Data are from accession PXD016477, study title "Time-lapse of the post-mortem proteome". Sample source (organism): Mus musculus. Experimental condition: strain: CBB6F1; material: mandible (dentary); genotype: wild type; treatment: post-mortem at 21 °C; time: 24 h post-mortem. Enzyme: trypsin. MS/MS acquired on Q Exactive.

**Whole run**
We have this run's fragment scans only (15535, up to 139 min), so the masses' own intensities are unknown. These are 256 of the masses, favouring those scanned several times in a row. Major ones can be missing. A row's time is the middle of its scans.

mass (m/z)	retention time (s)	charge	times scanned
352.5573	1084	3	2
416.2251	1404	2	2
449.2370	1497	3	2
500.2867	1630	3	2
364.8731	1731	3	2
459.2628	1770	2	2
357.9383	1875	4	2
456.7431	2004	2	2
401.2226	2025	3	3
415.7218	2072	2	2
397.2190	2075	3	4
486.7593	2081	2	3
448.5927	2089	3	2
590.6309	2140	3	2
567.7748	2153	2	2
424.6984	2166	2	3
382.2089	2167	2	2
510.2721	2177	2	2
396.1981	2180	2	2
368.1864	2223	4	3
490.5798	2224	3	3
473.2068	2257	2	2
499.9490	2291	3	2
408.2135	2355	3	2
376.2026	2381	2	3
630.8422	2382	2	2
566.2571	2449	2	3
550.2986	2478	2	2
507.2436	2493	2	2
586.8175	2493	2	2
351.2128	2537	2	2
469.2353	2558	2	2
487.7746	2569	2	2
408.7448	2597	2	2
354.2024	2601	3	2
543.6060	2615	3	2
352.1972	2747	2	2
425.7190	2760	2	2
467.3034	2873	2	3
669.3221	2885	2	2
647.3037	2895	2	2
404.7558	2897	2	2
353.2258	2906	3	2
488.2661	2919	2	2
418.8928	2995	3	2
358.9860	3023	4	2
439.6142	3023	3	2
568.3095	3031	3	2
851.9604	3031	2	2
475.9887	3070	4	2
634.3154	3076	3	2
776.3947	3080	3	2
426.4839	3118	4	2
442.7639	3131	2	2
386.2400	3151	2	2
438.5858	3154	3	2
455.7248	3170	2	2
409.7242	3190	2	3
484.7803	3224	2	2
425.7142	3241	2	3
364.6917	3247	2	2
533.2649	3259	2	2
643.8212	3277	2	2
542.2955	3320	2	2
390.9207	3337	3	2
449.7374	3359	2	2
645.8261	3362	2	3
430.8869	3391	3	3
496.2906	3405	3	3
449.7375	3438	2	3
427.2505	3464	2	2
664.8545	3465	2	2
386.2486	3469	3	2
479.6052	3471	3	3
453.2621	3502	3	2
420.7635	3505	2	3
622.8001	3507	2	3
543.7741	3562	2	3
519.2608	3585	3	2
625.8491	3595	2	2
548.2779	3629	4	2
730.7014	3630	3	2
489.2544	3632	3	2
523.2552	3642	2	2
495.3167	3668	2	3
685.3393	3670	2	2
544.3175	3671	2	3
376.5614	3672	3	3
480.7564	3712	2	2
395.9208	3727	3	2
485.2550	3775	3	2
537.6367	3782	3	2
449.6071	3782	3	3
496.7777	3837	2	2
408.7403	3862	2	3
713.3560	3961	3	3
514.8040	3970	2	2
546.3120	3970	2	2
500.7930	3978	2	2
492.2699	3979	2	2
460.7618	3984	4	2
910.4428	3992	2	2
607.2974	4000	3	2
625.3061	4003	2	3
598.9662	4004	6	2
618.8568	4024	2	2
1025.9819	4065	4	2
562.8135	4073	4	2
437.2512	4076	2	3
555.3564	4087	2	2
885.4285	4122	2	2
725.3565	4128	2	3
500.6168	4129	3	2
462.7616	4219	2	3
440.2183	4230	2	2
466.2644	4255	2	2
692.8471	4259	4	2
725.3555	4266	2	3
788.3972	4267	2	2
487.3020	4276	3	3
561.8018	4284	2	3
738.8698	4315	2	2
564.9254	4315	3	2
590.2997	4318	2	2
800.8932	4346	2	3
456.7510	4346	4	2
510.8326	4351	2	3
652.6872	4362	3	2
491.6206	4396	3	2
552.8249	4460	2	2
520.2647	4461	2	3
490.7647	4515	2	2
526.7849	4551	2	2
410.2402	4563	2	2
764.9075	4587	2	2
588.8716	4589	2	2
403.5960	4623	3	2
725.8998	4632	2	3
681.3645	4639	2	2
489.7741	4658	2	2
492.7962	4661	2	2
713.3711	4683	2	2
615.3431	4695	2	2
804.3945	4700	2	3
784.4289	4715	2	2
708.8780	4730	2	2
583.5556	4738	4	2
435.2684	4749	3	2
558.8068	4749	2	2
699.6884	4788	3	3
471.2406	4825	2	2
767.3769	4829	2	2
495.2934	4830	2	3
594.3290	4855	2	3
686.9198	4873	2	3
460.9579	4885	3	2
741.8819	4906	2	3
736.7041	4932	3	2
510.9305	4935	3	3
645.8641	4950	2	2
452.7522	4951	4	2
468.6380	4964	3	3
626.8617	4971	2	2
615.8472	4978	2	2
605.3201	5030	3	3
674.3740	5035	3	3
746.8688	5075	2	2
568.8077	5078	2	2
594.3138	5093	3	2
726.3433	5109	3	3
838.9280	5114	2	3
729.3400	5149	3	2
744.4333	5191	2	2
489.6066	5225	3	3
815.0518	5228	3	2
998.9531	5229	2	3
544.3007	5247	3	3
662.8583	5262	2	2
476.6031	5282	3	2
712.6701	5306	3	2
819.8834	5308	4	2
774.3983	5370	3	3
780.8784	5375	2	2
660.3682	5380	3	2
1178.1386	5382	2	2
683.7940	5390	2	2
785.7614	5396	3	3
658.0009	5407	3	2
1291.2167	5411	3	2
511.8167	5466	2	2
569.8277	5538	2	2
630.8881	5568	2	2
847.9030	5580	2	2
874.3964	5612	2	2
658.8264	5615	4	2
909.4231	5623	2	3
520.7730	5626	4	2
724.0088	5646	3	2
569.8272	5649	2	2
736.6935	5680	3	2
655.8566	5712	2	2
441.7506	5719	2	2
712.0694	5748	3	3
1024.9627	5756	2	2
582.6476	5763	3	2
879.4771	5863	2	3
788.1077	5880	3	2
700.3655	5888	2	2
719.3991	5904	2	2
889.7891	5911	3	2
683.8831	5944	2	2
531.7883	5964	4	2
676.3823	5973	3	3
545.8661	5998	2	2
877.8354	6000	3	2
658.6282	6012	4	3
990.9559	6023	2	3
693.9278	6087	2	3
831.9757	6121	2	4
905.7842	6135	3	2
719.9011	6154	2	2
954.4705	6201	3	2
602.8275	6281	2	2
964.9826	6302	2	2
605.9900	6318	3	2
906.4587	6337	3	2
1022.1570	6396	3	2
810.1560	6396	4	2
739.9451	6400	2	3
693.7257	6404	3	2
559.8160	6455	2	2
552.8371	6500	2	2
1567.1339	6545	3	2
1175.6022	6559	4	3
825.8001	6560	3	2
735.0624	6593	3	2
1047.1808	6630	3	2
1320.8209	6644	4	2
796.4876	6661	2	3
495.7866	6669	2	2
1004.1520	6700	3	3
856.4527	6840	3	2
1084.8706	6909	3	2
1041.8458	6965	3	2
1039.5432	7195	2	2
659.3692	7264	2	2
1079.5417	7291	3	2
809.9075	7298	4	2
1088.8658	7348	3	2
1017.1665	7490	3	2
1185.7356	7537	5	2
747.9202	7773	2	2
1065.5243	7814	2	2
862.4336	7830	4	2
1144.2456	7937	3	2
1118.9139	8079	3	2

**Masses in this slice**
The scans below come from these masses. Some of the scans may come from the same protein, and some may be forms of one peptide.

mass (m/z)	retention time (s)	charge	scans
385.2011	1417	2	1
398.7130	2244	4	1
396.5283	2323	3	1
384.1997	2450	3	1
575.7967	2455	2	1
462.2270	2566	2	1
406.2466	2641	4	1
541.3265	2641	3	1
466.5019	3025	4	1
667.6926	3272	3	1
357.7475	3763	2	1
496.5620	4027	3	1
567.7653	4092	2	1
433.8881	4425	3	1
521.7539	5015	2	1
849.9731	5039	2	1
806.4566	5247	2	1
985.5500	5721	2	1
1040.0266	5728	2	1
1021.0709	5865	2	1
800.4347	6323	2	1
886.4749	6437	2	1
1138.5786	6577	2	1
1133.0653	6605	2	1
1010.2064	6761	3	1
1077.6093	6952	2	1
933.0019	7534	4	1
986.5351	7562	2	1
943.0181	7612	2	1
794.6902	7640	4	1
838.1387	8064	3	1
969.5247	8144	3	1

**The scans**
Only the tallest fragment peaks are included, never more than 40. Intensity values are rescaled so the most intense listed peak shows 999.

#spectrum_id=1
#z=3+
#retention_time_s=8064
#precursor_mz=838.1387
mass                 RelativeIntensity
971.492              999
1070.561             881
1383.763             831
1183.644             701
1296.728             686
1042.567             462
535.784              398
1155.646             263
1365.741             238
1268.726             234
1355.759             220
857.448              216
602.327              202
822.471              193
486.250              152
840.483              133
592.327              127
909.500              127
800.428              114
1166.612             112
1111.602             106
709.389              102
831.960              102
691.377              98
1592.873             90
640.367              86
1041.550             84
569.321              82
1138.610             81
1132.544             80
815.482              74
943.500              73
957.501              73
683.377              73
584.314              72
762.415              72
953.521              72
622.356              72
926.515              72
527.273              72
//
Possible peptides: {"LRSSASPTGNVLLSPLSVATALSALS": "90%"}
Source protein: Pigment epithelium-derived factor (Serpinf1, P97298)
Explained peaks: 602.327 is b6, 800.428 is b8, 857.448 is b9, 971.492 is b10, 486.250 is b10++, 1070.561 is b11, 535.784 is b11++, 1183.644 is b12, 592.327 is b12++, 1296.728 is b13, 1383.763 is b14, 584.314 is b6-H2O, 527.273 is b11-NH3++, 1166.612 is b12-NH3, 1365.741 is b14-H2O, 683.377 is b14-H2O++, 831.960 is b17-H2O++, 943.500 is a10, 1042.567 is a11, 1155.646 is a12, 1355.759 is a14

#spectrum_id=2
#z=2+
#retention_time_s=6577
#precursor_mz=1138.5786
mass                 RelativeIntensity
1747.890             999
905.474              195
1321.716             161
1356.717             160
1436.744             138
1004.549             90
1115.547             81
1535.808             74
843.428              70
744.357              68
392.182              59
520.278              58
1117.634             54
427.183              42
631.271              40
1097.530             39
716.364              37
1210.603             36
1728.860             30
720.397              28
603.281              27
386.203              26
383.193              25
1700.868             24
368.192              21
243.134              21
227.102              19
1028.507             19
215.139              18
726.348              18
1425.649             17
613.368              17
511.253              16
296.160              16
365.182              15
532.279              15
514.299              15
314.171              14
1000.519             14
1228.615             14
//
Possible peptides: {"ELASQPDVDGFLVGGASLKPEF": "99%"}
Source protein: Triosephosphate isomerase (Tpi1, P17751)
Explained peaks: 392.182 is y3, 520.278 is y4, 720.397 is y6, 905.474 is y9, 1004.549 is y10, 1117.634 is y11, 1321.716 is y13, 1436.744 is y14, 1535.808 is y15, 1747.890 is y17, 243.134 is b2, 314.171 is b3, 296.160 is b3-H2O, 383.193 is b4-H2O, 511.253 is b5-H2O, 215.139 is a2, 227.102 is internal-PE, 427.183 is internal-PDVD, 631.271 is internal-PDVDGF

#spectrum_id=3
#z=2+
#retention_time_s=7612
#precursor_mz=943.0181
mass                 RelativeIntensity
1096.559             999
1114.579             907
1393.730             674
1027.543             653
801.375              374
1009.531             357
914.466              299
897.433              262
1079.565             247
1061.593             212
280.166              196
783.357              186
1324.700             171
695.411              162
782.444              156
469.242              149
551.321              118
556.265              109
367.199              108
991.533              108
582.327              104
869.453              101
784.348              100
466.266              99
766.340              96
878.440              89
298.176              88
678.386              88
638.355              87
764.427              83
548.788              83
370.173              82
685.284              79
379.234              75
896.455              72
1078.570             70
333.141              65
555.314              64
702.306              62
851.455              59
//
Possible peptides: {"SSASPTGNVLLSPLSVATAL": "90%"}
Source protein: Pigment epithelium-derived factor (Serpinf1, P97298)
Explained peaks: 333.141 is b4, 702.306 is b8, 801.375 is b9, 914.466 is b10, 1027.543 is b11, 1114.579 is b12, 685.284 is b8-NH3, 783.357 is b9-H2O, 784.348 is b9-NH3, 896.455 is b10-H2O, 897.433 is b10-NH3, 1009.531 is b11-H2O, 1096.559 is b12-H2O, 1393.730 is b15-H2O, 280.166 is internal-LSP-H2O, 298.176 is internal-LSP, 370.173 is internal-PTGN, 469.242 is internal-PTGNV, 582.327 is internal-PTGNVL

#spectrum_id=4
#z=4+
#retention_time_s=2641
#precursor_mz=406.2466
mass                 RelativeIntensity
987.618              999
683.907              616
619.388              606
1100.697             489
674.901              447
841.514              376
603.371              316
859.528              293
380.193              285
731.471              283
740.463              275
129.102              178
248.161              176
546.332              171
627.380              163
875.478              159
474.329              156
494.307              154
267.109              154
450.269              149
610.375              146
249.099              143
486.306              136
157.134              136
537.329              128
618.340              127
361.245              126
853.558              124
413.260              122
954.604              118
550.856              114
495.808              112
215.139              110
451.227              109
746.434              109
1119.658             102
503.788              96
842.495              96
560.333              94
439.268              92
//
Possible peptides: {"AAIEHIKQKEILTK": "99%"}
Source protein: Apolipoprotein C-I (Apoc1, P34928)
Explained peaks: 248.161 is y2, 361.245 is y3, 474.329 is y4, 603.371 is y5, 731.471 is y6, 859.528 is y7, 987.618 is y8, 1100.697 is y9, 550.856 is y9++, 619.388 is y10++, 413.260 is y10+++, 683.907 is y11++, 129.102 is y1-H2O, 841.514 is y7-H2O, 842.495 is y7-NH3, 610.375 is y10-H2O++, 674.901 is y11-H2O++, 215.139 is internal-LT, 249.099 is internal-EH-H2O, 267.109 is internal-EH, 380.193 is internal-IEH, 451.227 is internal-AIEH

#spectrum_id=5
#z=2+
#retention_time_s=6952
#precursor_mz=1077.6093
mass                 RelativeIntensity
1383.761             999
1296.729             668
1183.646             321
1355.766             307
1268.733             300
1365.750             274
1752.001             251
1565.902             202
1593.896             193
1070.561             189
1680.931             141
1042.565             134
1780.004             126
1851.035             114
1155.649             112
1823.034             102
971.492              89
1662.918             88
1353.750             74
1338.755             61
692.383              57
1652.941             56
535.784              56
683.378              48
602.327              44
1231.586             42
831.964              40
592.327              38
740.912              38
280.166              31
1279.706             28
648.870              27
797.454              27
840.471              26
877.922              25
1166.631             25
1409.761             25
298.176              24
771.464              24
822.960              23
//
Compared with scan 3, the neutral mass is about 269.18 Da heavier. Moved by the same mass: scan 3's b4 to 602.327 (b6 here), b8 to 971.492 (b10 here), b9 to 1070.561 (b11 here), b10 to 1183.646 (b12 here), b11 to 1296.729 (b13 here).
Possible peptides: {"LRSSASPTGNVLLSPLSVATAL": "99%"}
Source protein: Pigment epithelium-derived factor (Serpinf1, P97298)
Explained peaks: 771.464 is y8, 602.327 is b6, 971.492 is b10, 1070.561 is b11, 535.784 is b11++, 1183.646 is b12, 592.327 is b12++, 1296.729 is b13, 648.870 is b13++, 1383.761 is b14, 692.383 is b14++, 740.912 is b15++, 1593.896 is b16, 797.454 is b16++, 1680.931 is b17, 1780.004 is b18, 1851.035 is b19, 1279.706 is b13-NH3, 1365.750 is b14-H2O, 683.378 is b14-H2O++, 1662.918 is b17-H2O, 831.964 is b17-H2O++, 1042.565 is a11, 1155.649 is a12, 1268.733 is a13, 1355.766 is a14, 1565.902 is a16, 1652.941 is a17, 1752.001 is a18, 1823.034 is a19, 280.166 is internal-LSP-H2O, 298.176 is internal-LSP

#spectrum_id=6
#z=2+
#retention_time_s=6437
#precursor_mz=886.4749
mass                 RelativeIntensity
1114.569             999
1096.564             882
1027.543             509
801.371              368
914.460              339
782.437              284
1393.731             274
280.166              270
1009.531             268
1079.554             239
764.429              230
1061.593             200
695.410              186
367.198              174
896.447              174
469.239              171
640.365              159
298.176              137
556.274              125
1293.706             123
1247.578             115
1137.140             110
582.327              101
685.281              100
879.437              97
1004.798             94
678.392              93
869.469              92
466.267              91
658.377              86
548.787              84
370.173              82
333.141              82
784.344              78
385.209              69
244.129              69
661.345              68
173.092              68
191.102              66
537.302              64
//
Relative to scan 3, this peptide measures about 113.09 Da lighter. Recurring here: that scan's b4, b9, b10, b11 and b12.
Possible peptides: {"SSASPTGNVLLSPLSVATA": "90%"}
Source protein: Pigment epithelium-derived factor (Serpinf1, P97298)
Explained peaks: 191.102 is y2, 658.377 is y7, 333.141 is b4, 801.371 is b9, 914.460 is b10, 1027.543 is b11, 1114.569 is b12, 173.092 is y2-H2O, 244.129 is y3-H2O, 640.365 is y7-H2O, 685.281 is b8-NH3, 784.344 is b9-NH3, 896.447 is b10-H2O, 1009.531 is b11-H2O, 1096.564 is b12-H2O, 1393.731 is b15-H2O, 280.166 is internal-LSP-H2O, 298.176 is internal-LSP, 370.173 is internal-PTGN, 385.209 is internal-SPLS, 469.239 is internal-PTGNV, 582.327 is internal-PTGNVL

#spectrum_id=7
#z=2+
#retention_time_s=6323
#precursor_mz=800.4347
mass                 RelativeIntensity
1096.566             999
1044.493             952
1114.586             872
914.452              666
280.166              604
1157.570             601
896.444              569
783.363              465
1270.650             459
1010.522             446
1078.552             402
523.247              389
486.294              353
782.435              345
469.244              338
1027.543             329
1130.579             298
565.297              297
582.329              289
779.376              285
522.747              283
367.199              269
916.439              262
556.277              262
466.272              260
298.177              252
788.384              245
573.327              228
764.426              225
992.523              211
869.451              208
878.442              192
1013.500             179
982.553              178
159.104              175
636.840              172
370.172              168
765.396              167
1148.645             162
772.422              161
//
Relative to scan 6, this peptide measures about 172.08 Da lighter. Recurring here: scan 6's b10, b11 and b12. Moved by the same mass: that scan's y7 to 486.294 (y5 here).
Possible peptides: {"SSASPTGNVLLSPLSVA": "60%"}
Source protein: Pigment epithelium-derived factor (Serpinf1, P97298), if the peptide is right
Explained peaks: 486.294 is y5, 573.327 is y6, 914.452 is b10, 1027.543 is b11, 1114.586 is b12, 783.363 is b9-H2O, 896.444 is b10-H2O, 1010.522 is b11-NH3, 1096.566 is b12-H2O, 280.166 is internal-LSP-H2O, 298.177 is internal-LSP, 370.172 is internal-PTGN, 469.244 is internal-PTGNV, 582.329 is internal-PTGNVL

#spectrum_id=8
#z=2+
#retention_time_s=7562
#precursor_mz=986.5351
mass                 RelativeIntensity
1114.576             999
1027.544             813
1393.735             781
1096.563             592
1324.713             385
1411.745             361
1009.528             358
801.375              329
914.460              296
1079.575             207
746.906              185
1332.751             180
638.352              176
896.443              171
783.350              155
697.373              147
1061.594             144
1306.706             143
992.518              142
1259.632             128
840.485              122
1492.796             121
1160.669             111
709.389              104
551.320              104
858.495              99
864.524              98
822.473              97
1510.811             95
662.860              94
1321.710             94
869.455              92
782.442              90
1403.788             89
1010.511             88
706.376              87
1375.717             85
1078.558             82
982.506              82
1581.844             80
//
Against scan 3, this peptide measures about 87.03 Da heavier. The peaks in common include scan 3's b9, b10, b11 and b12.
Possible peptides: {"SSASPTGNVLLSPLSVATALS": "90%"}
Source protein: Pigment epithelium-derived factor (Serpinf1, P97298)
Explained peaks: 858.495 is y9, 801.375 is b9, 914.460 is b10, 1027.544 is b11, 1114.576 is b12, 1324.713 is b14, 1411.745 is b15, 1510.811 is b16, 1581.844 is b17, 840.485 is y9-H2O, 896.443 is b10-H2O, 1009.528 is b11-H2O, 1010.511 is b11-NH3, 1096.563 is b12-H2O, 1306.706 is b14-H2O, 1393.735 is b15-H2O, 1492.796 is b16-H2O

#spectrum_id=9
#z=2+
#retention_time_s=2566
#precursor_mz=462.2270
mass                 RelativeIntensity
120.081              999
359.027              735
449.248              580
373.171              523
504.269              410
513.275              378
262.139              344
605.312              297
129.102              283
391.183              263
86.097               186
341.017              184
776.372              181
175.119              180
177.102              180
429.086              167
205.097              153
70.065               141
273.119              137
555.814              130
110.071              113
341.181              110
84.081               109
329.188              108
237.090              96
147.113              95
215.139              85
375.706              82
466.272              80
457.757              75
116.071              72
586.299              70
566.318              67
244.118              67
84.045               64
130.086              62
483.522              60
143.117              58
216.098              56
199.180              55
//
Possible peptides: {"FGNTLEDK": "99%"}
Source protein: Apolipoprotein C-I (Apoc1, P34928)
Explained peaks: 147.113 is y1, 262.139 is y2, 391.183 is y3, 504.269 is y4, 605.312 is y5, 776.372 is y7, 205.097 is b2, 129.102 is y1-H2O, 130.086 is y1-NH3, 373.171 is y3-H2O, 177.102 is a2, 215.139 is internal-TL, 216.098 is internal-NT, 273.119 is internal-GNT, 84.045 is immonium E-H2O, 84.081 is immonium K-NH3, 86.097 is immonium L/I, 120.081 is immonium F

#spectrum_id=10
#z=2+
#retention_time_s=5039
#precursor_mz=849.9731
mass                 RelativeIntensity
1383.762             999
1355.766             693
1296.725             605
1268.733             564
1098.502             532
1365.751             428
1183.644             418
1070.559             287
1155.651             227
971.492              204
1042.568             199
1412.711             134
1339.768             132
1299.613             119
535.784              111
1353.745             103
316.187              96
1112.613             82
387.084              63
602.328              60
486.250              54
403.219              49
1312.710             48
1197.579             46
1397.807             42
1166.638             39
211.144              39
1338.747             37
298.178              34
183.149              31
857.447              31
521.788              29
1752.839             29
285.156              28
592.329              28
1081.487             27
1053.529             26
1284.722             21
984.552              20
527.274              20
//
Against scan 5, this peptide measures about 455.27 Da lighter. Recurring here: that scan's b6, b10, b11, b11++, b12, b12++, b13 and b14. Moved by the same mass: that scan's y8 to 316.187 (y3 here).
Possible peptides: {"LRSSASPTGNVLLSPLS": "90%"}
Source protein: Pigment epithelium-derived factor (Serpinf1, P97298)
Explained peaks: 316.187 is y3, 403.219 is y4, 602.328 is b6, 857.447 is b9, 971.492 is b10, 486.250 is b10++, 1070.559 is b11, 535.784 is b11++, 1183.644 is b12, 592.329 is b12++, 1296.725 is b13, 1383.762 is b14, 298.178 is y3-H2O, 1053.529 is b11-NH3, 527.274 is b11-NH3++, 1365.751 is b14-H2O, 1042.568 is a11, 1155.651 is a12, 1268.733 is a13, 1355.766 is a14, 183.149 is internal-PL-CO, 211.144 is internal-PL

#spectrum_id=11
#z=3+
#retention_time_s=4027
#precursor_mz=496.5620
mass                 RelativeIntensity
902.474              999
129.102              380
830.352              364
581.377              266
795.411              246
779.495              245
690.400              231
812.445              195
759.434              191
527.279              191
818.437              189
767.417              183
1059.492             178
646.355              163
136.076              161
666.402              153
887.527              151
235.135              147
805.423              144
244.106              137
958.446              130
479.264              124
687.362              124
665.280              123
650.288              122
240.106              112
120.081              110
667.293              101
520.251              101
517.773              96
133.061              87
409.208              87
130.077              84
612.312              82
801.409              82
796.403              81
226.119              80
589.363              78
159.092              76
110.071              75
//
Possible peptides: none found

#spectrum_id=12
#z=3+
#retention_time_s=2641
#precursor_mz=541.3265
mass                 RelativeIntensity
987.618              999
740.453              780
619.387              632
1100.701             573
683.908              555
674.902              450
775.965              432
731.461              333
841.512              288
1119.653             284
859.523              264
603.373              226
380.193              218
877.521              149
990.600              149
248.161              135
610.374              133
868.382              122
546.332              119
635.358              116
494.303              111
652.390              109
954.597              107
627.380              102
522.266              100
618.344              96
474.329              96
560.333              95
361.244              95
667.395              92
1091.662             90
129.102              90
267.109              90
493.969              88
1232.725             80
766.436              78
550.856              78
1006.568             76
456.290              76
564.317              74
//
The same neutral mass as scan 4, at another charge and at about the same time. Shared peaks include that scan's y5, y6, y7, y8, y9, y9++, y10++ and y11++.
Possible peptides: {"AAIEHIKQKEILTK": "99%"}
Source protein: Apolipoprotein C-I (Apoc1, P34928)
Explained peaks: 248.161 is y2, 361.244 is y3, 474.329 is y4, 603.373 is y5, 731.461 is y6, 859.523 is y7, 987.618 is y8, 1100.701 is y9, 550.856 is y9++, 619.387 is y10++, 683.908 is y11++, 740.453 is y12++, 493.969 is y12+++, 775.965 is y13++, 522.266 is b5, 635.358 is b6, 129.102 is y1-H2O, 841.512 is y7-H2O, 610.374 is y10-H2O++, 674.902 is y11-H2O++, 267.109 is internal-EH, 380.193 is internal-IEH, 494.303 is y12+++ 13C

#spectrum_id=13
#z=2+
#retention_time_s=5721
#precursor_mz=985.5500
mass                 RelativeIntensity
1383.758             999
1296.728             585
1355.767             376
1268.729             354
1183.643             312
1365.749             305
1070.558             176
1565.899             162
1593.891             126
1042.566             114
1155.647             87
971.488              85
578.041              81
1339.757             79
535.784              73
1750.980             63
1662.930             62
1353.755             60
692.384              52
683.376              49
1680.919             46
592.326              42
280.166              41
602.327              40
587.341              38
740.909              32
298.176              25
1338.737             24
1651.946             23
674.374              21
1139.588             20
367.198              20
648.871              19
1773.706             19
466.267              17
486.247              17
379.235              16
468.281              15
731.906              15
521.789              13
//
Against scan 5, the neutral mass is about 184.12 Da lighter. The peaks in common include that scan's b12++, b13, b13++, b14, b14++, b15++, b16 and b17. Shifted by that mass: that scan's y8 to 587.341 (y6 here).
Possible peptides: {"LRSSASPTGNVLLSPLSVAT": "90%"}
Source protein: Pigment epithelium-derived factor (Serpinf1, P97298)
Explained peaks: 587.341 is y6, 674.374 is y7, 602.327 is b6, 971.488 is b10, 486.247 is b10++, 1070.558 is b11, 535.784 is b11++, 1183.643 is b12, 592.326 is b12++, 1296.728 is b13, 648.871 is b13++, 1383.758 is b14, 692.384 is b14++, 740.909 is b15++, 1593.891 is b16, 1680.919 is b17, 1365.749 is b14-H2O, 683.376 is b14-H2O++, 731.906 is b15-H2O++, 1662.930 is b17-H2O, 1042.566 is a11, 1155.647 is a12, 1268.729 is a13, 1355.767 is a14, 1565.899 is a16, 280.166 is internal-LSP-H2O, 298.176 is internal-LSP, 468.281 is internal-PLSVA

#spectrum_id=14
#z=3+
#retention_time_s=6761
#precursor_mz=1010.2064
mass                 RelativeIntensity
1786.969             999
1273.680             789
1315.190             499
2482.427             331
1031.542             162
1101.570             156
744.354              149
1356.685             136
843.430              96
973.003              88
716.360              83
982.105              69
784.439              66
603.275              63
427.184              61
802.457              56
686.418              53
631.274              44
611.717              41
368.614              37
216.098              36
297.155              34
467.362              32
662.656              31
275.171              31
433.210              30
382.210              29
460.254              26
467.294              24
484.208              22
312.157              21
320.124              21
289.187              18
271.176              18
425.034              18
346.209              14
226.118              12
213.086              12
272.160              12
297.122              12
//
Possible peptides: {"LASQPDVDGFLVGGASLKPEFVDIINAKQ": "90%"}
Source protein: Triosephosphate isomerase (Tpi1, P17751)
Explained peaks: 275.171 is y2, 346.209 is y3, 460.254 is y4, 686.418 is y6, 1273.680 is y11, 1786.969 is y17, 1315.190 is y25++, 272.160 is b3, 1356.685 is b14, 382.210 is b4-H2O, 213.086 is internal-PD, 216.098 is internal-SQ, 226.118 is internal-QP, 312.157 is internal-PDV, 320.124 is internal-DGF, 427.184 is internal-PDVD, 433.210 is internal-DGFL, 631.274 is internal-PDVDGF

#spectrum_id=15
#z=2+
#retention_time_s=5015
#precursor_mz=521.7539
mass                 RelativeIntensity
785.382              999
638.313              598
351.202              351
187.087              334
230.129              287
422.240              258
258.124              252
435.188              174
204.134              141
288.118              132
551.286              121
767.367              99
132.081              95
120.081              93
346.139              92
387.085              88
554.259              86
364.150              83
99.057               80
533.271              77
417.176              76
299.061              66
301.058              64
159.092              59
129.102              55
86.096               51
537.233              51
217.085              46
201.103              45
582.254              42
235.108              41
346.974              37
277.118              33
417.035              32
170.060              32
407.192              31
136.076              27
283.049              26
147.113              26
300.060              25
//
Possible peptides: {"AWFSEAFGK": "99%"}
Source protein: Apolipoprotein C-I (Apoc1, P34928)
Explained peaks: 147.113 is y1, 204.134 is y2, 351.202 is y3, 422.240 is y4, 551.286 is y5, 638.313 is y6, 785.382 is y7, 258.124 is b2, 129.102 is y1-H2O, 533.271 is y5-H2O, 767.367 is y7-H2O, 230.129 is a2, 235.108 is internal-FS, 288.118 is internal-SEA, 346.139 is internal-FSE-H2O, 364.150 is internal-FSE, 435.188 is internal-FSEA, 120.081 is immonium F, 159.092 is immonium W

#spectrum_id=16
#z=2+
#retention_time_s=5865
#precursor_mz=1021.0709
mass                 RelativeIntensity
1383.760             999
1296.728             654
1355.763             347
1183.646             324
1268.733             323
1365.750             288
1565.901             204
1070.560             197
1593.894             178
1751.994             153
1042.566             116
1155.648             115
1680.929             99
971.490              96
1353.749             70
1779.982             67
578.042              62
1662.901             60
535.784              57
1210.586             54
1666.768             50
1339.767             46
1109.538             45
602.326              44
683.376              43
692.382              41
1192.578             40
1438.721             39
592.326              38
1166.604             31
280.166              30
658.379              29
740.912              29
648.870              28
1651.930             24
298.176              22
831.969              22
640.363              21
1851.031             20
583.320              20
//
Relative to scan 13, this peptide measures about 71.04 Da heavier. The peaks in common include scan 13's b12++, b13, b13++, b14, b14++, b15++, b16 and b17. Shifted by that mass: scan 13's y6 to 658.379 (y7 here).
Possible peptides: {"LRSSASPTGNVLLSPLSVATA": "99%"}
Source protein: Pigment epithelium-derived factor (Serpinf1, P97298)
Explained peaks: 658.379 is y7, 602.326 is b6, 971.490 is b10, 1070.560 is b11, 535.784 is b11++, 1183.646 is b12, 592.326 is b12++, 1296.728 is b13, 648.870 is b13++, 1383.760 is b14, 692.382 is b14++, 740.912 is b15++, 1593.894 is b16, 1680.929 is b17, 1779.982 is b18, 1851.031 is b19, 640.363 is y7-H2O, 583.320 is b12-H2O++, 1365.750 is b14-H2O, 683.376 is b14-H2O++, 831.969 is b17-H2O++, 1042.566 is a11, 1155.648 is a12, 1268.733 is a13, 1355.763 is a14, 1565.901 is a16, 1751.994 is a18, 280.166 is internal-LSP-H2O, 298.176 is internal-LSP

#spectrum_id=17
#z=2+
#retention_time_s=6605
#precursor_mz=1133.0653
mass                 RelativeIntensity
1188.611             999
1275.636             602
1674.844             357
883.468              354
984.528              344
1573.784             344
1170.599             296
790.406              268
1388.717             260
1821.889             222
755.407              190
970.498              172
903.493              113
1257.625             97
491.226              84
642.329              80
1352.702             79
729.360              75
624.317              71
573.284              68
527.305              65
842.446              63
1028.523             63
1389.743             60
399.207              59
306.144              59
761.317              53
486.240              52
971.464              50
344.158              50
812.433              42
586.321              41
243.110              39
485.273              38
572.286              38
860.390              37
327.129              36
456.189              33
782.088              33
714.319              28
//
Possible peptides: {"VTNGAFTGEISPGMIKDLGATW": "90%"}
Source protein: Triosephosphate isomerase (Tpi1, P17751)
Explained peaks: 306.144 is y2, 790.406 is y7, 903.493 is y8, 1188.611 is y11, 1275.636 is y12, 1388.717 is y13, 1170.599 is y11-H2O, 1257.625 is y12-H2O, 572.286 is b6-H2O, 243.110 is internal-NGA, 344.158 is internal-TNGA, 399.207 is internal-PGMI, 642.329 is internal-PGMIKD

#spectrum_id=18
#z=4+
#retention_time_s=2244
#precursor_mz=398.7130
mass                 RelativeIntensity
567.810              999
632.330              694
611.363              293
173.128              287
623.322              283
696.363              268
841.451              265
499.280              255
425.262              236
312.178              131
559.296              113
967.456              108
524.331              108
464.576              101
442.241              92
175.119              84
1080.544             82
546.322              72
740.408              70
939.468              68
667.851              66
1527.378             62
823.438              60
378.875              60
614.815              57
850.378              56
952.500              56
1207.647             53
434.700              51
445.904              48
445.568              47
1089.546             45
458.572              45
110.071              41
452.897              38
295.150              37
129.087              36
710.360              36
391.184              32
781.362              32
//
Possible peptides: {"SLGAEHRTESVIHR": "99%"}
Source protein: Pigment epithelium-derived factor (Serpinf1, P97298)
Explained peaks: 175.119 is y1, 312.178 is y2, 425.262 is y3, 524.331 is y4, 611.363 is y5, 740.408 is y6, 841.451 is y7, 499.280 is y8++, 567.810 is y9++, 378.875 is y9+++, 632.330 is y10++, 667.851 is y11++, 445.568 is y11+++, 696.363 is y12++, 464.576 is y12+++, 295.150 is y2-NH3, 823.438 is y7-H2O, 559.296 is y9-NH3++, 623.322 is y10-H2O++, 173.128 is a2, 110.071 is immonium H, 445.904 is y11+++ 13C

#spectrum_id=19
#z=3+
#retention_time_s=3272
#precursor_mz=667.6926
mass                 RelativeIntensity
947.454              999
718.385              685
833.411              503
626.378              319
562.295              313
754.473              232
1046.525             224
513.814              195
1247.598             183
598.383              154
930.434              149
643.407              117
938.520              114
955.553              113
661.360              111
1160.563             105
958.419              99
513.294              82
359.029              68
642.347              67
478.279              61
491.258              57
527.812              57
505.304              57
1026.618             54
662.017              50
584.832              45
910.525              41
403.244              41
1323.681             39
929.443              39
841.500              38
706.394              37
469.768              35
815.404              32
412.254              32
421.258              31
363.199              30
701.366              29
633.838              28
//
Possible peptides: {"LRGWLKSNVNDGVAQSTR": "99%"}
Source protein: Triosephosphate isomerase (Tpi1, P17751)
Explained peaks: 363.199 is y3, 491.258 is y4, 562.295 is y5, 661.360 is y6, 718.385 is y7, 833.411 is y8, 947.454 is y9, 1046.525 is y10, 1160.563 is y11, 1247.598 is y12, 513.294 is b4, 626.378 is b5, 754.473 is b6, 841.500 is b7, 421.258 is b7++, 955.553 is b8, 478.279 is b8++, 527.812 is b9++, 584.832 is b10++, 642.347 is b11++, 701.366 is y7-NH3, 815.404 is y8-H2O, 929.443 is y9-H2O, 930.434 is y9-NH3, 412.254 is b7-H2O++, 938.520 is b8-NH3, 469.768 is b8-NH3++, 633.838 is b11-NH3++, 1323.681 is b12-NH3, 598.383 is a5, 662.017 is parent-NH3+++

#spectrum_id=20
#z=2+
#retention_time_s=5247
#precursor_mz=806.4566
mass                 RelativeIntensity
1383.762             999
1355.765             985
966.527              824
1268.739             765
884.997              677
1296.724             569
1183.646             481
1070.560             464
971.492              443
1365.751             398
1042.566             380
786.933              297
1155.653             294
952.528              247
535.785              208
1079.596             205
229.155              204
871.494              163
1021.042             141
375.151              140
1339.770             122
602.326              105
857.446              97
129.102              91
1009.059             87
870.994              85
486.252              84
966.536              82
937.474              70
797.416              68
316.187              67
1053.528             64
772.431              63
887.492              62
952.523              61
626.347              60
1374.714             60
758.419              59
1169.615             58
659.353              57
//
Compared with scan 10, the neutral mass is about 87.03 Da lighter. Recurring here: that scan's b9, b10, b10++, b11, b11++, b12, b13 and b14. Shifted by that mass: scan 10's y3 to 229.155 (y2 here), y4 to 316.187 (y3 here).
Possible peptides: {"LRSSASPTGNVLLSPL": "90%"}
Source protein: Pigment epithelium-derived factor (Serpinf1, P97298)
Explained peaks: 229.155 is y2, 316.187 is y3, 602.326 is b6, 857.446 is b9, 971.492 is b10, 486.252 is b10++, 1070.560 is b11, 535.785 is b11++, 1183.646 is b12, 1296.724 is b13, 1383.762 is b14, 1053.528 is b11-NH3, 1365.751 is b14-H2O, 1042.566 is a11, 1155.653 is a12, 1268.739 is a13, 1355.765 is a14

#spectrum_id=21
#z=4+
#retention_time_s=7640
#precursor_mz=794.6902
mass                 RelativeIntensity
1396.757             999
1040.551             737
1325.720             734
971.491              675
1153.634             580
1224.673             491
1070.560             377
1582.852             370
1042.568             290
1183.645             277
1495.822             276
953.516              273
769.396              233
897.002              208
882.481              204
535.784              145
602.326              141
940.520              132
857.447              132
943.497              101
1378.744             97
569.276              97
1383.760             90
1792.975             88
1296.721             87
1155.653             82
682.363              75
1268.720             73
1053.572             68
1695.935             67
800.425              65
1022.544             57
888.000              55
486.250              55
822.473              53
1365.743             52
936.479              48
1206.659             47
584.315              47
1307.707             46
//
Against scan 1, this peptide measures about 663.34 Da heavier. The peaks in common include scan 1's b9, b10, b10++, b11, b11++, b12, b13 and b14.
Possible peptides: {"LRSSASPTGNVLLSPLSVATALSALSLGAEHR": "99%"}
Source protein: Pigment epithelium-derived factor (Serpinf1, P97298)
Explained peaks: 569.276 is y5, 682.363 is y6, 769.396 is y7, 882.481 is y8, 953.516 is y9, 1040.551 is y10, 1153.634 is y11, 1224.673 is y12, 1325.720 is y13, 1396.757 is y14, 1495.822 is y15, 1582.852 is y16, 1695.935 is y17, 897.002 is y18++, 940.520 is y19++, 602.326 is b6, 800.425 is b8, 857.447 is b9, 971.491 is b10, 486.250 is b10++, 1070.560 is b11, 535.784 is b11++, 1183.645 is b12, 1296.721 is b13, 1383.760 is b14, 1022.544 is y10-H2O, 1206.659 is y12-H2O, 1307.707 is y13-H2O, 1378.744 is y14-H2O, 888.000 is y18-H2O++, 584.315 is b6-H2O, 1365.743 is b14-H2O, 943.497 is a10, 1042.568 is a11, 1155.653 is a12

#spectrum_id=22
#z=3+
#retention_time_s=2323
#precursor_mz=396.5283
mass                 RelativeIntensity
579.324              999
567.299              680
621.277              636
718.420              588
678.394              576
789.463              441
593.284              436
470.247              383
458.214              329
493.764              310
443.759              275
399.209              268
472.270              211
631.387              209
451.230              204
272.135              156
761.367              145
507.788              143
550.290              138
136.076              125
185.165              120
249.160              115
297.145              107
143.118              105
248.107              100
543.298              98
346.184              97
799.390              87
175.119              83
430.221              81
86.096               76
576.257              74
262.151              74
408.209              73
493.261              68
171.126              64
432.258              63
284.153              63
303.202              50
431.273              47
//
Possible peptides: {"RDWYPAHSR": "99%"}
Source protein: Heat shock protein beta-1 (Hspb1, P14602)
Explained peaks: 175.119 is y1, 262.151 is y2, 399.209 is y3, 470.247 is y4, 567.299 is y5, 284.153 is y5++, 272.135 is b2, 458.214 is b3, 621.277 is b4, 430.221 is a3, 593.284 is a4, 136.076 is immonium Y

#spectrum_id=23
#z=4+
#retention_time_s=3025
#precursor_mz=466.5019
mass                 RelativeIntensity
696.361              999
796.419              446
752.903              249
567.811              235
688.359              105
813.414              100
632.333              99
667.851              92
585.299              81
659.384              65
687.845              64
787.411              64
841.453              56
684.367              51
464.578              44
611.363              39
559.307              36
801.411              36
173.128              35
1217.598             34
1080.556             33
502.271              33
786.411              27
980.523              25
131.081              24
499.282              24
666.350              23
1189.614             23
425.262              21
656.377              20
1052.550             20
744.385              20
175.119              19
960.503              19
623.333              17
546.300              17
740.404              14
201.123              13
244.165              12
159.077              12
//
Compared with scan 18, this peptide measures about 271.16 Da heavier. Shared peaks include that scan's y6, y7, y8++, y9++, y10++, y11++, y12++ and y12+++.
Possible peptides: {"SALSLGAEHRTESVIHR": "99%"}
Source protein: Pigment epithelium-derived factor (Serpinf1, P97298)
Explained peaks: 175.119 is y1, 425.262 is y3, 611.363 is y5, 740.404 is y6, 841.453 is y7, 499.282 is y8++, 567.811 is y9++, 632.333 is y10++, 667.851 is y11++, 696.361 is y12++, 464.578 is y12+++, 752.903 is y13++, 502.271 is y13+++, 796.419 is y14++, 159.077 is b2, 980.523 is y8-NH3, 623.333 is y10-H2O++, 687.845 is y12-NH3++, 744.385 is y13-NH3++, 787.411 is y14-H2O++, 131.081 is a2, 244.165 is a3, 173.128 is internal-LS-CO, 201.123 is internal-LS

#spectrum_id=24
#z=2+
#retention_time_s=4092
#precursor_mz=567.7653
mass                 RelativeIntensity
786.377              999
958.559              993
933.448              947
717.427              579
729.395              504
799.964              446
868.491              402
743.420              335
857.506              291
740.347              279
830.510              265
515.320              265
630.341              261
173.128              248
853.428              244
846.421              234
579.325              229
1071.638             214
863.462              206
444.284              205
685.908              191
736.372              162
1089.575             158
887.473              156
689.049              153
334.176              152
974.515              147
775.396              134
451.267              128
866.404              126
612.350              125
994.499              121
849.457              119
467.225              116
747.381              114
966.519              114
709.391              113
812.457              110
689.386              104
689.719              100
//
Possible peptides: {"SNFGYDLYR": "60%"}
Source protein: Pigment epithelium-derived factor (Serpinf1, P97298), if the peptide is right
Explained peaks: 451.267 is y3, 786.377 is y6, 933.448 is y7, 467.225 is y7++

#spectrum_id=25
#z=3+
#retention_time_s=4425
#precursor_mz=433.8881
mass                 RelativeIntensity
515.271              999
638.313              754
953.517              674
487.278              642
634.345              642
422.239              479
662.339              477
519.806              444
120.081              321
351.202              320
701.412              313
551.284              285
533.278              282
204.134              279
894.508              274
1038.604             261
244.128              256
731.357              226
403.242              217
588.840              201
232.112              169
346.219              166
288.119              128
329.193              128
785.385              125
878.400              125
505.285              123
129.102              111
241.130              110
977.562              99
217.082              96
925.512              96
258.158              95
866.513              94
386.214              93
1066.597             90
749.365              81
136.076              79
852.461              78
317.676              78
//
Compared with scan 15, the neutral mass is about 257.15 Da heavier. Shared peaks include that scan's y2, y3, y4, y5, y6 and y7. Moved by the same mass: that scan's b2 to 515.271 (b4 here).
Possible peptides: {"TRAWFSEAFGK": "99%"}
Source protein: Apolipoprotein C-I (Apoc1, P34928)
Explained peaks: 204.134 is y2, 351.202 is y3, 422.239 is y4, 551.284 is y5, 638.313 is y6, 785.385 is y7, 258.158 is b2, 329.193 is b3, 515.271 is b4, 662.339 is b5, 749.365 is b6, 129.102 is y1-H2O, 533.278 is y5-H2O, 241.130 is b2-NH3, 731.357 is b6-H2O, 487.278 is a4, 634.345 is a5, 217.082 is internal-SE, 288.119 is internal-SEA, 120.081 is immonium F

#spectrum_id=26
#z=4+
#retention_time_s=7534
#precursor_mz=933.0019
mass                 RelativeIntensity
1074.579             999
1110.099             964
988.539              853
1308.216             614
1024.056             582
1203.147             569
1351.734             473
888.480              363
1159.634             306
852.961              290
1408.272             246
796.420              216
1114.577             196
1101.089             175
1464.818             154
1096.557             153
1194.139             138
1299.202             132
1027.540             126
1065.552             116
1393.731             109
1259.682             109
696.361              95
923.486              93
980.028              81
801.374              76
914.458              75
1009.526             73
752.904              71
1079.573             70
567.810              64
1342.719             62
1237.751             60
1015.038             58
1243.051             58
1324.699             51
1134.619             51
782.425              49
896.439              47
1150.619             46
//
Compared with scan 8, this peptide measures about 1756.92 Da heavier. Recurring here: that scan's b9, b10, b11 and b12.
Possible peptides: {"SSASPTGNVLLSPLSVATALSALSLGAEHRTESVIHR": "90%"}
Source protein: Pigment epithelium-derived factor (Serpinf1, P97298)
Explained peaks: 1134.619 is y9, 567.810 is y9++, 696.361 is y12++, 752.904 is y13++, 796.420 is y14++, 852.961 is y15++, 888.480 is y16++, 988.539 is y18++, 1024.056 is y19++, 1074.579 is y20++, 1110.099 is y21++, 1159.634 is y22++, 1203.147 is y23++, 1259.682 is y24++, 1308.216 is y25++, 1351.734 is y26++, 1408.272 is y27++, 1464.818 is y28++, 801.374 is b9, 914.458 is b10, 1027.540 is b11, 1114.577 is b12, 923.486 is y17-NH3++, 980.028 is y18-NH3++, 1101.089 is y21-H2O++, 1150.619 is y22-H2O++, 1194.139 is y23-H2O++, 1299.202 is y25-H2O++, 1342.719 is y26-H2O++, 896.439 is b10-H2O, 1009.526 is b11-H2O, 1096.557 is b12-H2O, 1393.731 is b15-H2O

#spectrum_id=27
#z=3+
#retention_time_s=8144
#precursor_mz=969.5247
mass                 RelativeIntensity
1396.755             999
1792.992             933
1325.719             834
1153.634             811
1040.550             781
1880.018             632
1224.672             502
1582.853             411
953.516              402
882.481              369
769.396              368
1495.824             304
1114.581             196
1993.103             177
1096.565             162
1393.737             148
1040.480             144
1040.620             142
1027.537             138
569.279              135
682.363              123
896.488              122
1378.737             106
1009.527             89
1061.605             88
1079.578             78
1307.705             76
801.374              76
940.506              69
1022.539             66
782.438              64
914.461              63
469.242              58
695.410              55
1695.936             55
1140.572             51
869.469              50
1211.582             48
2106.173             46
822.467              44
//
Against scan 21, this peptide measures about 269.18 Da lighter. The peaks in common include that scan's y10, y11, y12, y13, y14, y15, y16 and y17. Shifted by that mass: scan 21's b11 to 801.374 (b9 here), b12 to 914.461 (b10 here), b13 to 1027.537 (b11 here), b14 to 1114.581 (b12 here).
Possible peptides: {"SSASPTGNVLLSPLSVATALSALSLGAEHR": "99%"}
Source protein: Pigment epithelium-derived factor (Serpinf1, P97298)
Explained peaks: 569.279 is y5, 682.363 is y6, 769.396 is y7, 882.481 is y8, 953.516 is y9, 1040.550 is y10, 1153.634 is y11, 1224.672 is y12, 1325.719 is y13, 1396.755 is y14, 1495.824 is y15, 1582.853 is y16, 1695.936 is y17, 1792.992 is y18, 1880.018 is y19, 1993.103 is y20, 801.374 is b9, 914.461 is b10, 1027.537 is b11, 1114.581 is b12, 1022.539 is y10-H2O, 1378.737 is y14-H2O, 1009.527 is b11-H2O, 1096.565 is b12-H2O, 1393.737 is b15-H2O, 469.242 is internal-PTGNV

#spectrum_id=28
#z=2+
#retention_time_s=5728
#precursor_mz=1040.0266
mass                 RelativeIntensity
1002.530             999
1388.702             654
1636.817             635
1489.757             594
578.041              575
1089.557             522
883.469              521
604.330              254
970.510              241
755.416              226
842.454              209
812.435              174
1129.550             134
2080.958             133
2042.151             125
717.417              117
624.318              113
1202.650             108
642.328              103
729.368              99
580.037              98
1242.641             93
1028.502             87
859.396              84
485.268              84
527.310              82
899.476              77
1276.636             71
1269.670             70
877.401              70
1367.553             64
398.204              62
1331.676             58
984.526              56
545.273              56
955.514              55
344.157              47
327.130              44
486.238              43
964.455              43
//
Compared with scan 17, this peptide measures about 186.08 Da lighter. Shifted by that mass: scan 17's y7 to 604.330 (y6 here), y8 to 717.417 (y7 here), y11 to 1002.530 (y10 here), y12 to 1089.557 (y11 here), y13 to 1202.650 (y12 here).
Possible peptides: {"VTNGAFTGEISPGMIKDLGAT": "90%"}
Source protein: Triosephosphate isomerase (Tpi1, P17751)
Explained peaks: 604.330 is y6, 717.417 is y7, 1002.530 is y10, 1089.557 is y11, 1202.650 is y12, 1331.676 is y13, 1388.702 is y14, 1489.757 is y15, 1636.817 is y16, 877.401 is b9, 984.526 is y10-H2O, 859.396 is b9-H2O, 344.157 is internal-TNGA, 642.328 is internal-PGMIKD

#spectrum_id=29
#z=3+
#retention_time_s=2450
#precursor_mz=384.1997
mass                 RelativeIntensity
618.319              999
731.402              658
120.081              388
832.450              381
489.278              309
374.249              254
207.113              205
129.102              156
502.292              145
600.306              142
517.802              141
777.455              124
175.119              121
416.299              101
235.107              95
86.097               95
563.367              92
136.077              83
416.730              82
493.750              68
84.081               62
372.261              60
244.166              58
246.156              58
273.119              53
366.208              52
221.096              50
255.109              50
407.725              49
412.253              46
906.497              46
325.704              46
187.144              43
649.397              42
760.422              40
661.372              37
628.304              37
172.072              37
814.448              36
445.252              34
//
Against scan 9, this peptide measures about 227.14 Da heavier. Shifted by that mass: that scan's y1 to 374.249 (y3 here), y2 to 489.278 (y4 here), y3 to 618.319 (y5 here), y4 to 731.402 (y6 here), y5 to 832.450 (y7 here).
Possible peptides: {"FGNTLEDKAR": "99%"}
Source protein: Apolipoprotein C-I (Apoc1, P34928)
Explained peaks: 175.119 is y1, 246.156 is y2, 374.249 is y3, 489.278 is y4, 618.319 is y5, 731.402 is y6, 366.208 is y6++, 832.450 is y7, 416.730 is y7++, 600.306 is y5-H2O, 814.448 is y7-H2O, 407.725 is y7-H2O++, 493.750 is y9-NH3++, 172.072 is internal-GN, 255.109 is internal-GNT-H2O, 273.119 is internal-GNT, 84.081 is immonium K-NH3, 86.097 is immonium L/I, 120.081 is immonium F

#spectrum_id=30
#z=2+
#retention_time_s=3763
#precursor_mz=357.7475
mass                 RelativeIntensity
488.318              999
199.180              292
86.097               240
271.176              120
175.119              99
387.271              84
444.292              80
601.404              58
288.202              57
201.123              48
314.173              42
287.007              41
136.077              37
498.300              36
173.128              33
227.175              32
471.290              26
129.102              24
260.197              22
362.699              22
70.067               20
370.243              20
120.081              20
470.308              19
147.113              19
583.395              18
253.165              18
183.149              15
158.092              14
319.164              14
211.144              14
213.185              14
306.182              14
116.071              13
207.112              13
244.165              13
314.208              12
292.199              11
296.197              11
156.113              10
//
Possible peptides: {"IKAGVVK": "85%"}
Source protein: Aldo-keto reductase family 1 member C13 (Akr1c13, Q8VC28)
Explained peaks: 147.113 is y1, 601.404 is y6, 370.243 is b4, 129.102 is y1-H2O, 296.197 is b3-NH3, 86.097 is immonium L/I

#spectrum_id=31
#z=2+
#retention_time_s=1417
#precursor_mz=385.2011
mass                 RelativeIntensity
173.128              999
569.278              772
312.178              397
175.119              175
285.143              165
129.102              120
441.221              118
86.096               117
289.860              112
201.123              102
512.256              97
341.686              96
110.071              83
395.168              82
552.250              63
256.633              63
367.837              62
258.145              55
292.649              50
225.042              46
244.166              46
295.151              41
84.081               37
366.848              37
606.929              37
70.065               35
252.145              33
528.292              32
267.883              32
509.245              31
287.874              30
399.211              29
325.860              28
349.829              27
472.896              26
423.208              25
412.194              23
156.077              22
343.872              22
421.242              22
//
Against scan 18, this peptide measures about 822.44 Da lighter. Recurring here: scan 18's y1 and y2. Moved by the same mass, divided by the ion's charge: that scan's y11++ to 256.633 (y4++ here), y12++ to 285.143 (y5++ here).
Possible peptides: {"SLGAEHR": "99%"}
Source protein: Pigment epithelium-derived factor (Serpinf1, P97298)
Explained peaks: 175.119 is y1, 312.178 is y2, 441.221 is y3, 512.256 is y4, 256.633 is y4++, 569.278 is y5, 285.143 is y5++, 341.686 is y6++, 201.123 is b2, 258.145 is b3, 295.151 is y2-NH3, 423.208 is y3-H2O, 552.250 is y5-NH3, 173.128 is a2, 395.168 is internal-GAEH, 86.096 is immonium L/I, 110.071 is immonium H

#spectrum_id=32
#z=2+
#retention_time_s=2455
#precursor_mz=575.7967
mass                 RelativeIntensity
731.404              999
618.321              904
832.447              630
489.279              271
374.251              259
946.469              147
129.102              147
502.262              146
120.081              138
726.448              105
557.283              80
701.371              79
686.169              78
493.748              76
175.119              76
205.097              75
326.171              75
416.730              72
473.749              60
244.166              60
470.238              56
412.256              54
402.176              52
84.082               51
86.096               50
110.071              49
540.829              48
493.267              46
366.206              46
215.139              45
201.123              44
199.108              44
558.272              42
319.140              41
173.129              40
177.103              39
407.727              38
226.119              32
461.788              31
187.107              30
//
Same neutral mass as scan 29, in a different charge state and at about the same time. The peaks in common include that scan's y1, y3, y4, y5, y6, y6++, y7 and y7++.
Possible peptides: {"FGNTLEDKAR": "99%"}
Source protein: Apolipoprotein C-I (Apoc1, P34928)
Explained peaks: 175.119 is y1, 374.251 is y3, 489.279 is y4, 618.321 is y5, 731.404 is y6, 366.206 is y6++, 832.447 is y7, 416.730 is y7++, 473.749 is y8++, 502.262 is y9++, 205.097 is b2, 319.140 is b3, 407.727 is y7-H2O++, 493.748 is y9-NH3++, 402.176 is b4-H2O, 177.103 is a2, 215.139 is internal-TL, 84.082 is immonium K-NH3, 86.096 is immonium L/I, 120.081 is immonium F

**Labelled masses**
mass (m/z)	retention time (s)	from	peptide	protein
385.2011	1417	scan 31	SLGAEHR	Serpinf1
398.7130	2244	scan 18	SLGAEHRTESVIHR	Serpinf1
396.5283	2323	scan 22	RDWYPAHSR	Hspb1
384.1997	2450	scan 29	FGNTLEDKAR	Apoc1
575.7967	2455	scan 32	FGNTLEDKAR	Apoc1
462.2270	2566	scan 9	FGNTLEDK	Apoc1
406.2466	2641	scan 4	AAIEHIKQKEILTK	Apoc1
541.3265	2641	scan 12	AAIEHIKQKEILTK	Apoc1
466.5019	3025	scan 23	SALSLGAEHRTESVIHR	Serpinf1
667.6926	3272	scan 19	LRGWLKSNVNDGVAQSTR	Tpi1
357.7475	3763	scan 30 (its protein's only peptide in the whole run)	IKAGVVK	Akr1c13 (rests on one peptide)
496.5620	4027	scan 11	unlabelled	-
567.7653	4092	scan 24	SNFGYDLYR (uncertain)	Serpinf1, if the peptide is right
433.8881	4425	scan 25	TRAWFSEAFGK	Apoc1
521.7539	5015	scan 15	AWFSEAFGK	Apoc1
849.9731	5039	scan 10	LRSSASPTGNVLLSPLS	Serpinf1
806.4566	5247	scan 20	LRSSASPTGNVLLSPL	Serpinf1
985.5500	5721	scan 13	LRSSASPTGNVLLSPLSVAT	Serpinf1
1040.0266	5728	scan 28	VTNGAFTGEISPGMIKDLGAT	Tpi1
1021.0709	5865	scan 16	LRSSASPTGNVLLSPLSVATA	Serpinf1
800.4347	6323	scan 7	SSASPTGNVLLSPLSVA (uncertain)	Serpinf1, if the peptide is right
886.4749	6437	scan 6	SSASPTGNVLLSPLSVATA	Serpinf1
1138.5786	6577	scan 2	ELASQPDVDGFLVGGASLKPEF	Tpi1
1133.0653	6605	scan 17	VTNGAFTGEISPGMIKDLGATW	Tpi1
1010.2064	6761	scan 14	LASQPDVDGFLVGGASLKPEFVDIINAKQ	Tpi1
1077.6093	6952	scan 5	LRSSASPTGNVLLSPLSVATAL	Serpinf1
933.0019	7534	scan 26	SSASPTGNVLLSPLSVATALSALSLGAEHRTESVIHR	Serpinf1
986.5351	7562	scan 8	SSASPTGNVLLSPLSVATALS	Serpinf1
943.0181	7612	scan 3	SSASPTGNVLLSPLSVATAL	Serpinf1
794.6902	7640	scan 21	LRSSASPTGNVLLSPLSVATALSALSLGAEHR	Serpinf1
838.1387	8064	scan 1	LRSSASPTGNVLLSPLSVATALSALS	Serpinf1
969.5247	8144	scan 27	SSASPTGNVLLSPLSVATALSALSLGAEHR	Serpinf1

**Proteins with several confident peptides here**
- Scans 1, 3, 5, 6, 8, 10, 13, 16, 18, 20, 21, 23, 26, 27 and 31: 15 peptides of Pigment epithelium-derived factor (Serpinf1, P97298). These scans cover residues 67-105 of its 417 residues. Scans 7 and 24 may belong here too.
- Scans 2, 14, 17, 19 and 28: 5 peptides of Triosephosphate isomerase (Tpi1, P17751). These scans cover residues 70-91, 189-206 and 220-249 of its 249 residues.
- Scans 4, 9, 12, 15, 25, 29 and 32: 5 peptides of Apolipoprotein C-I (Apoc1, P34928). These scans cover residues 44-78 of its 88 residues.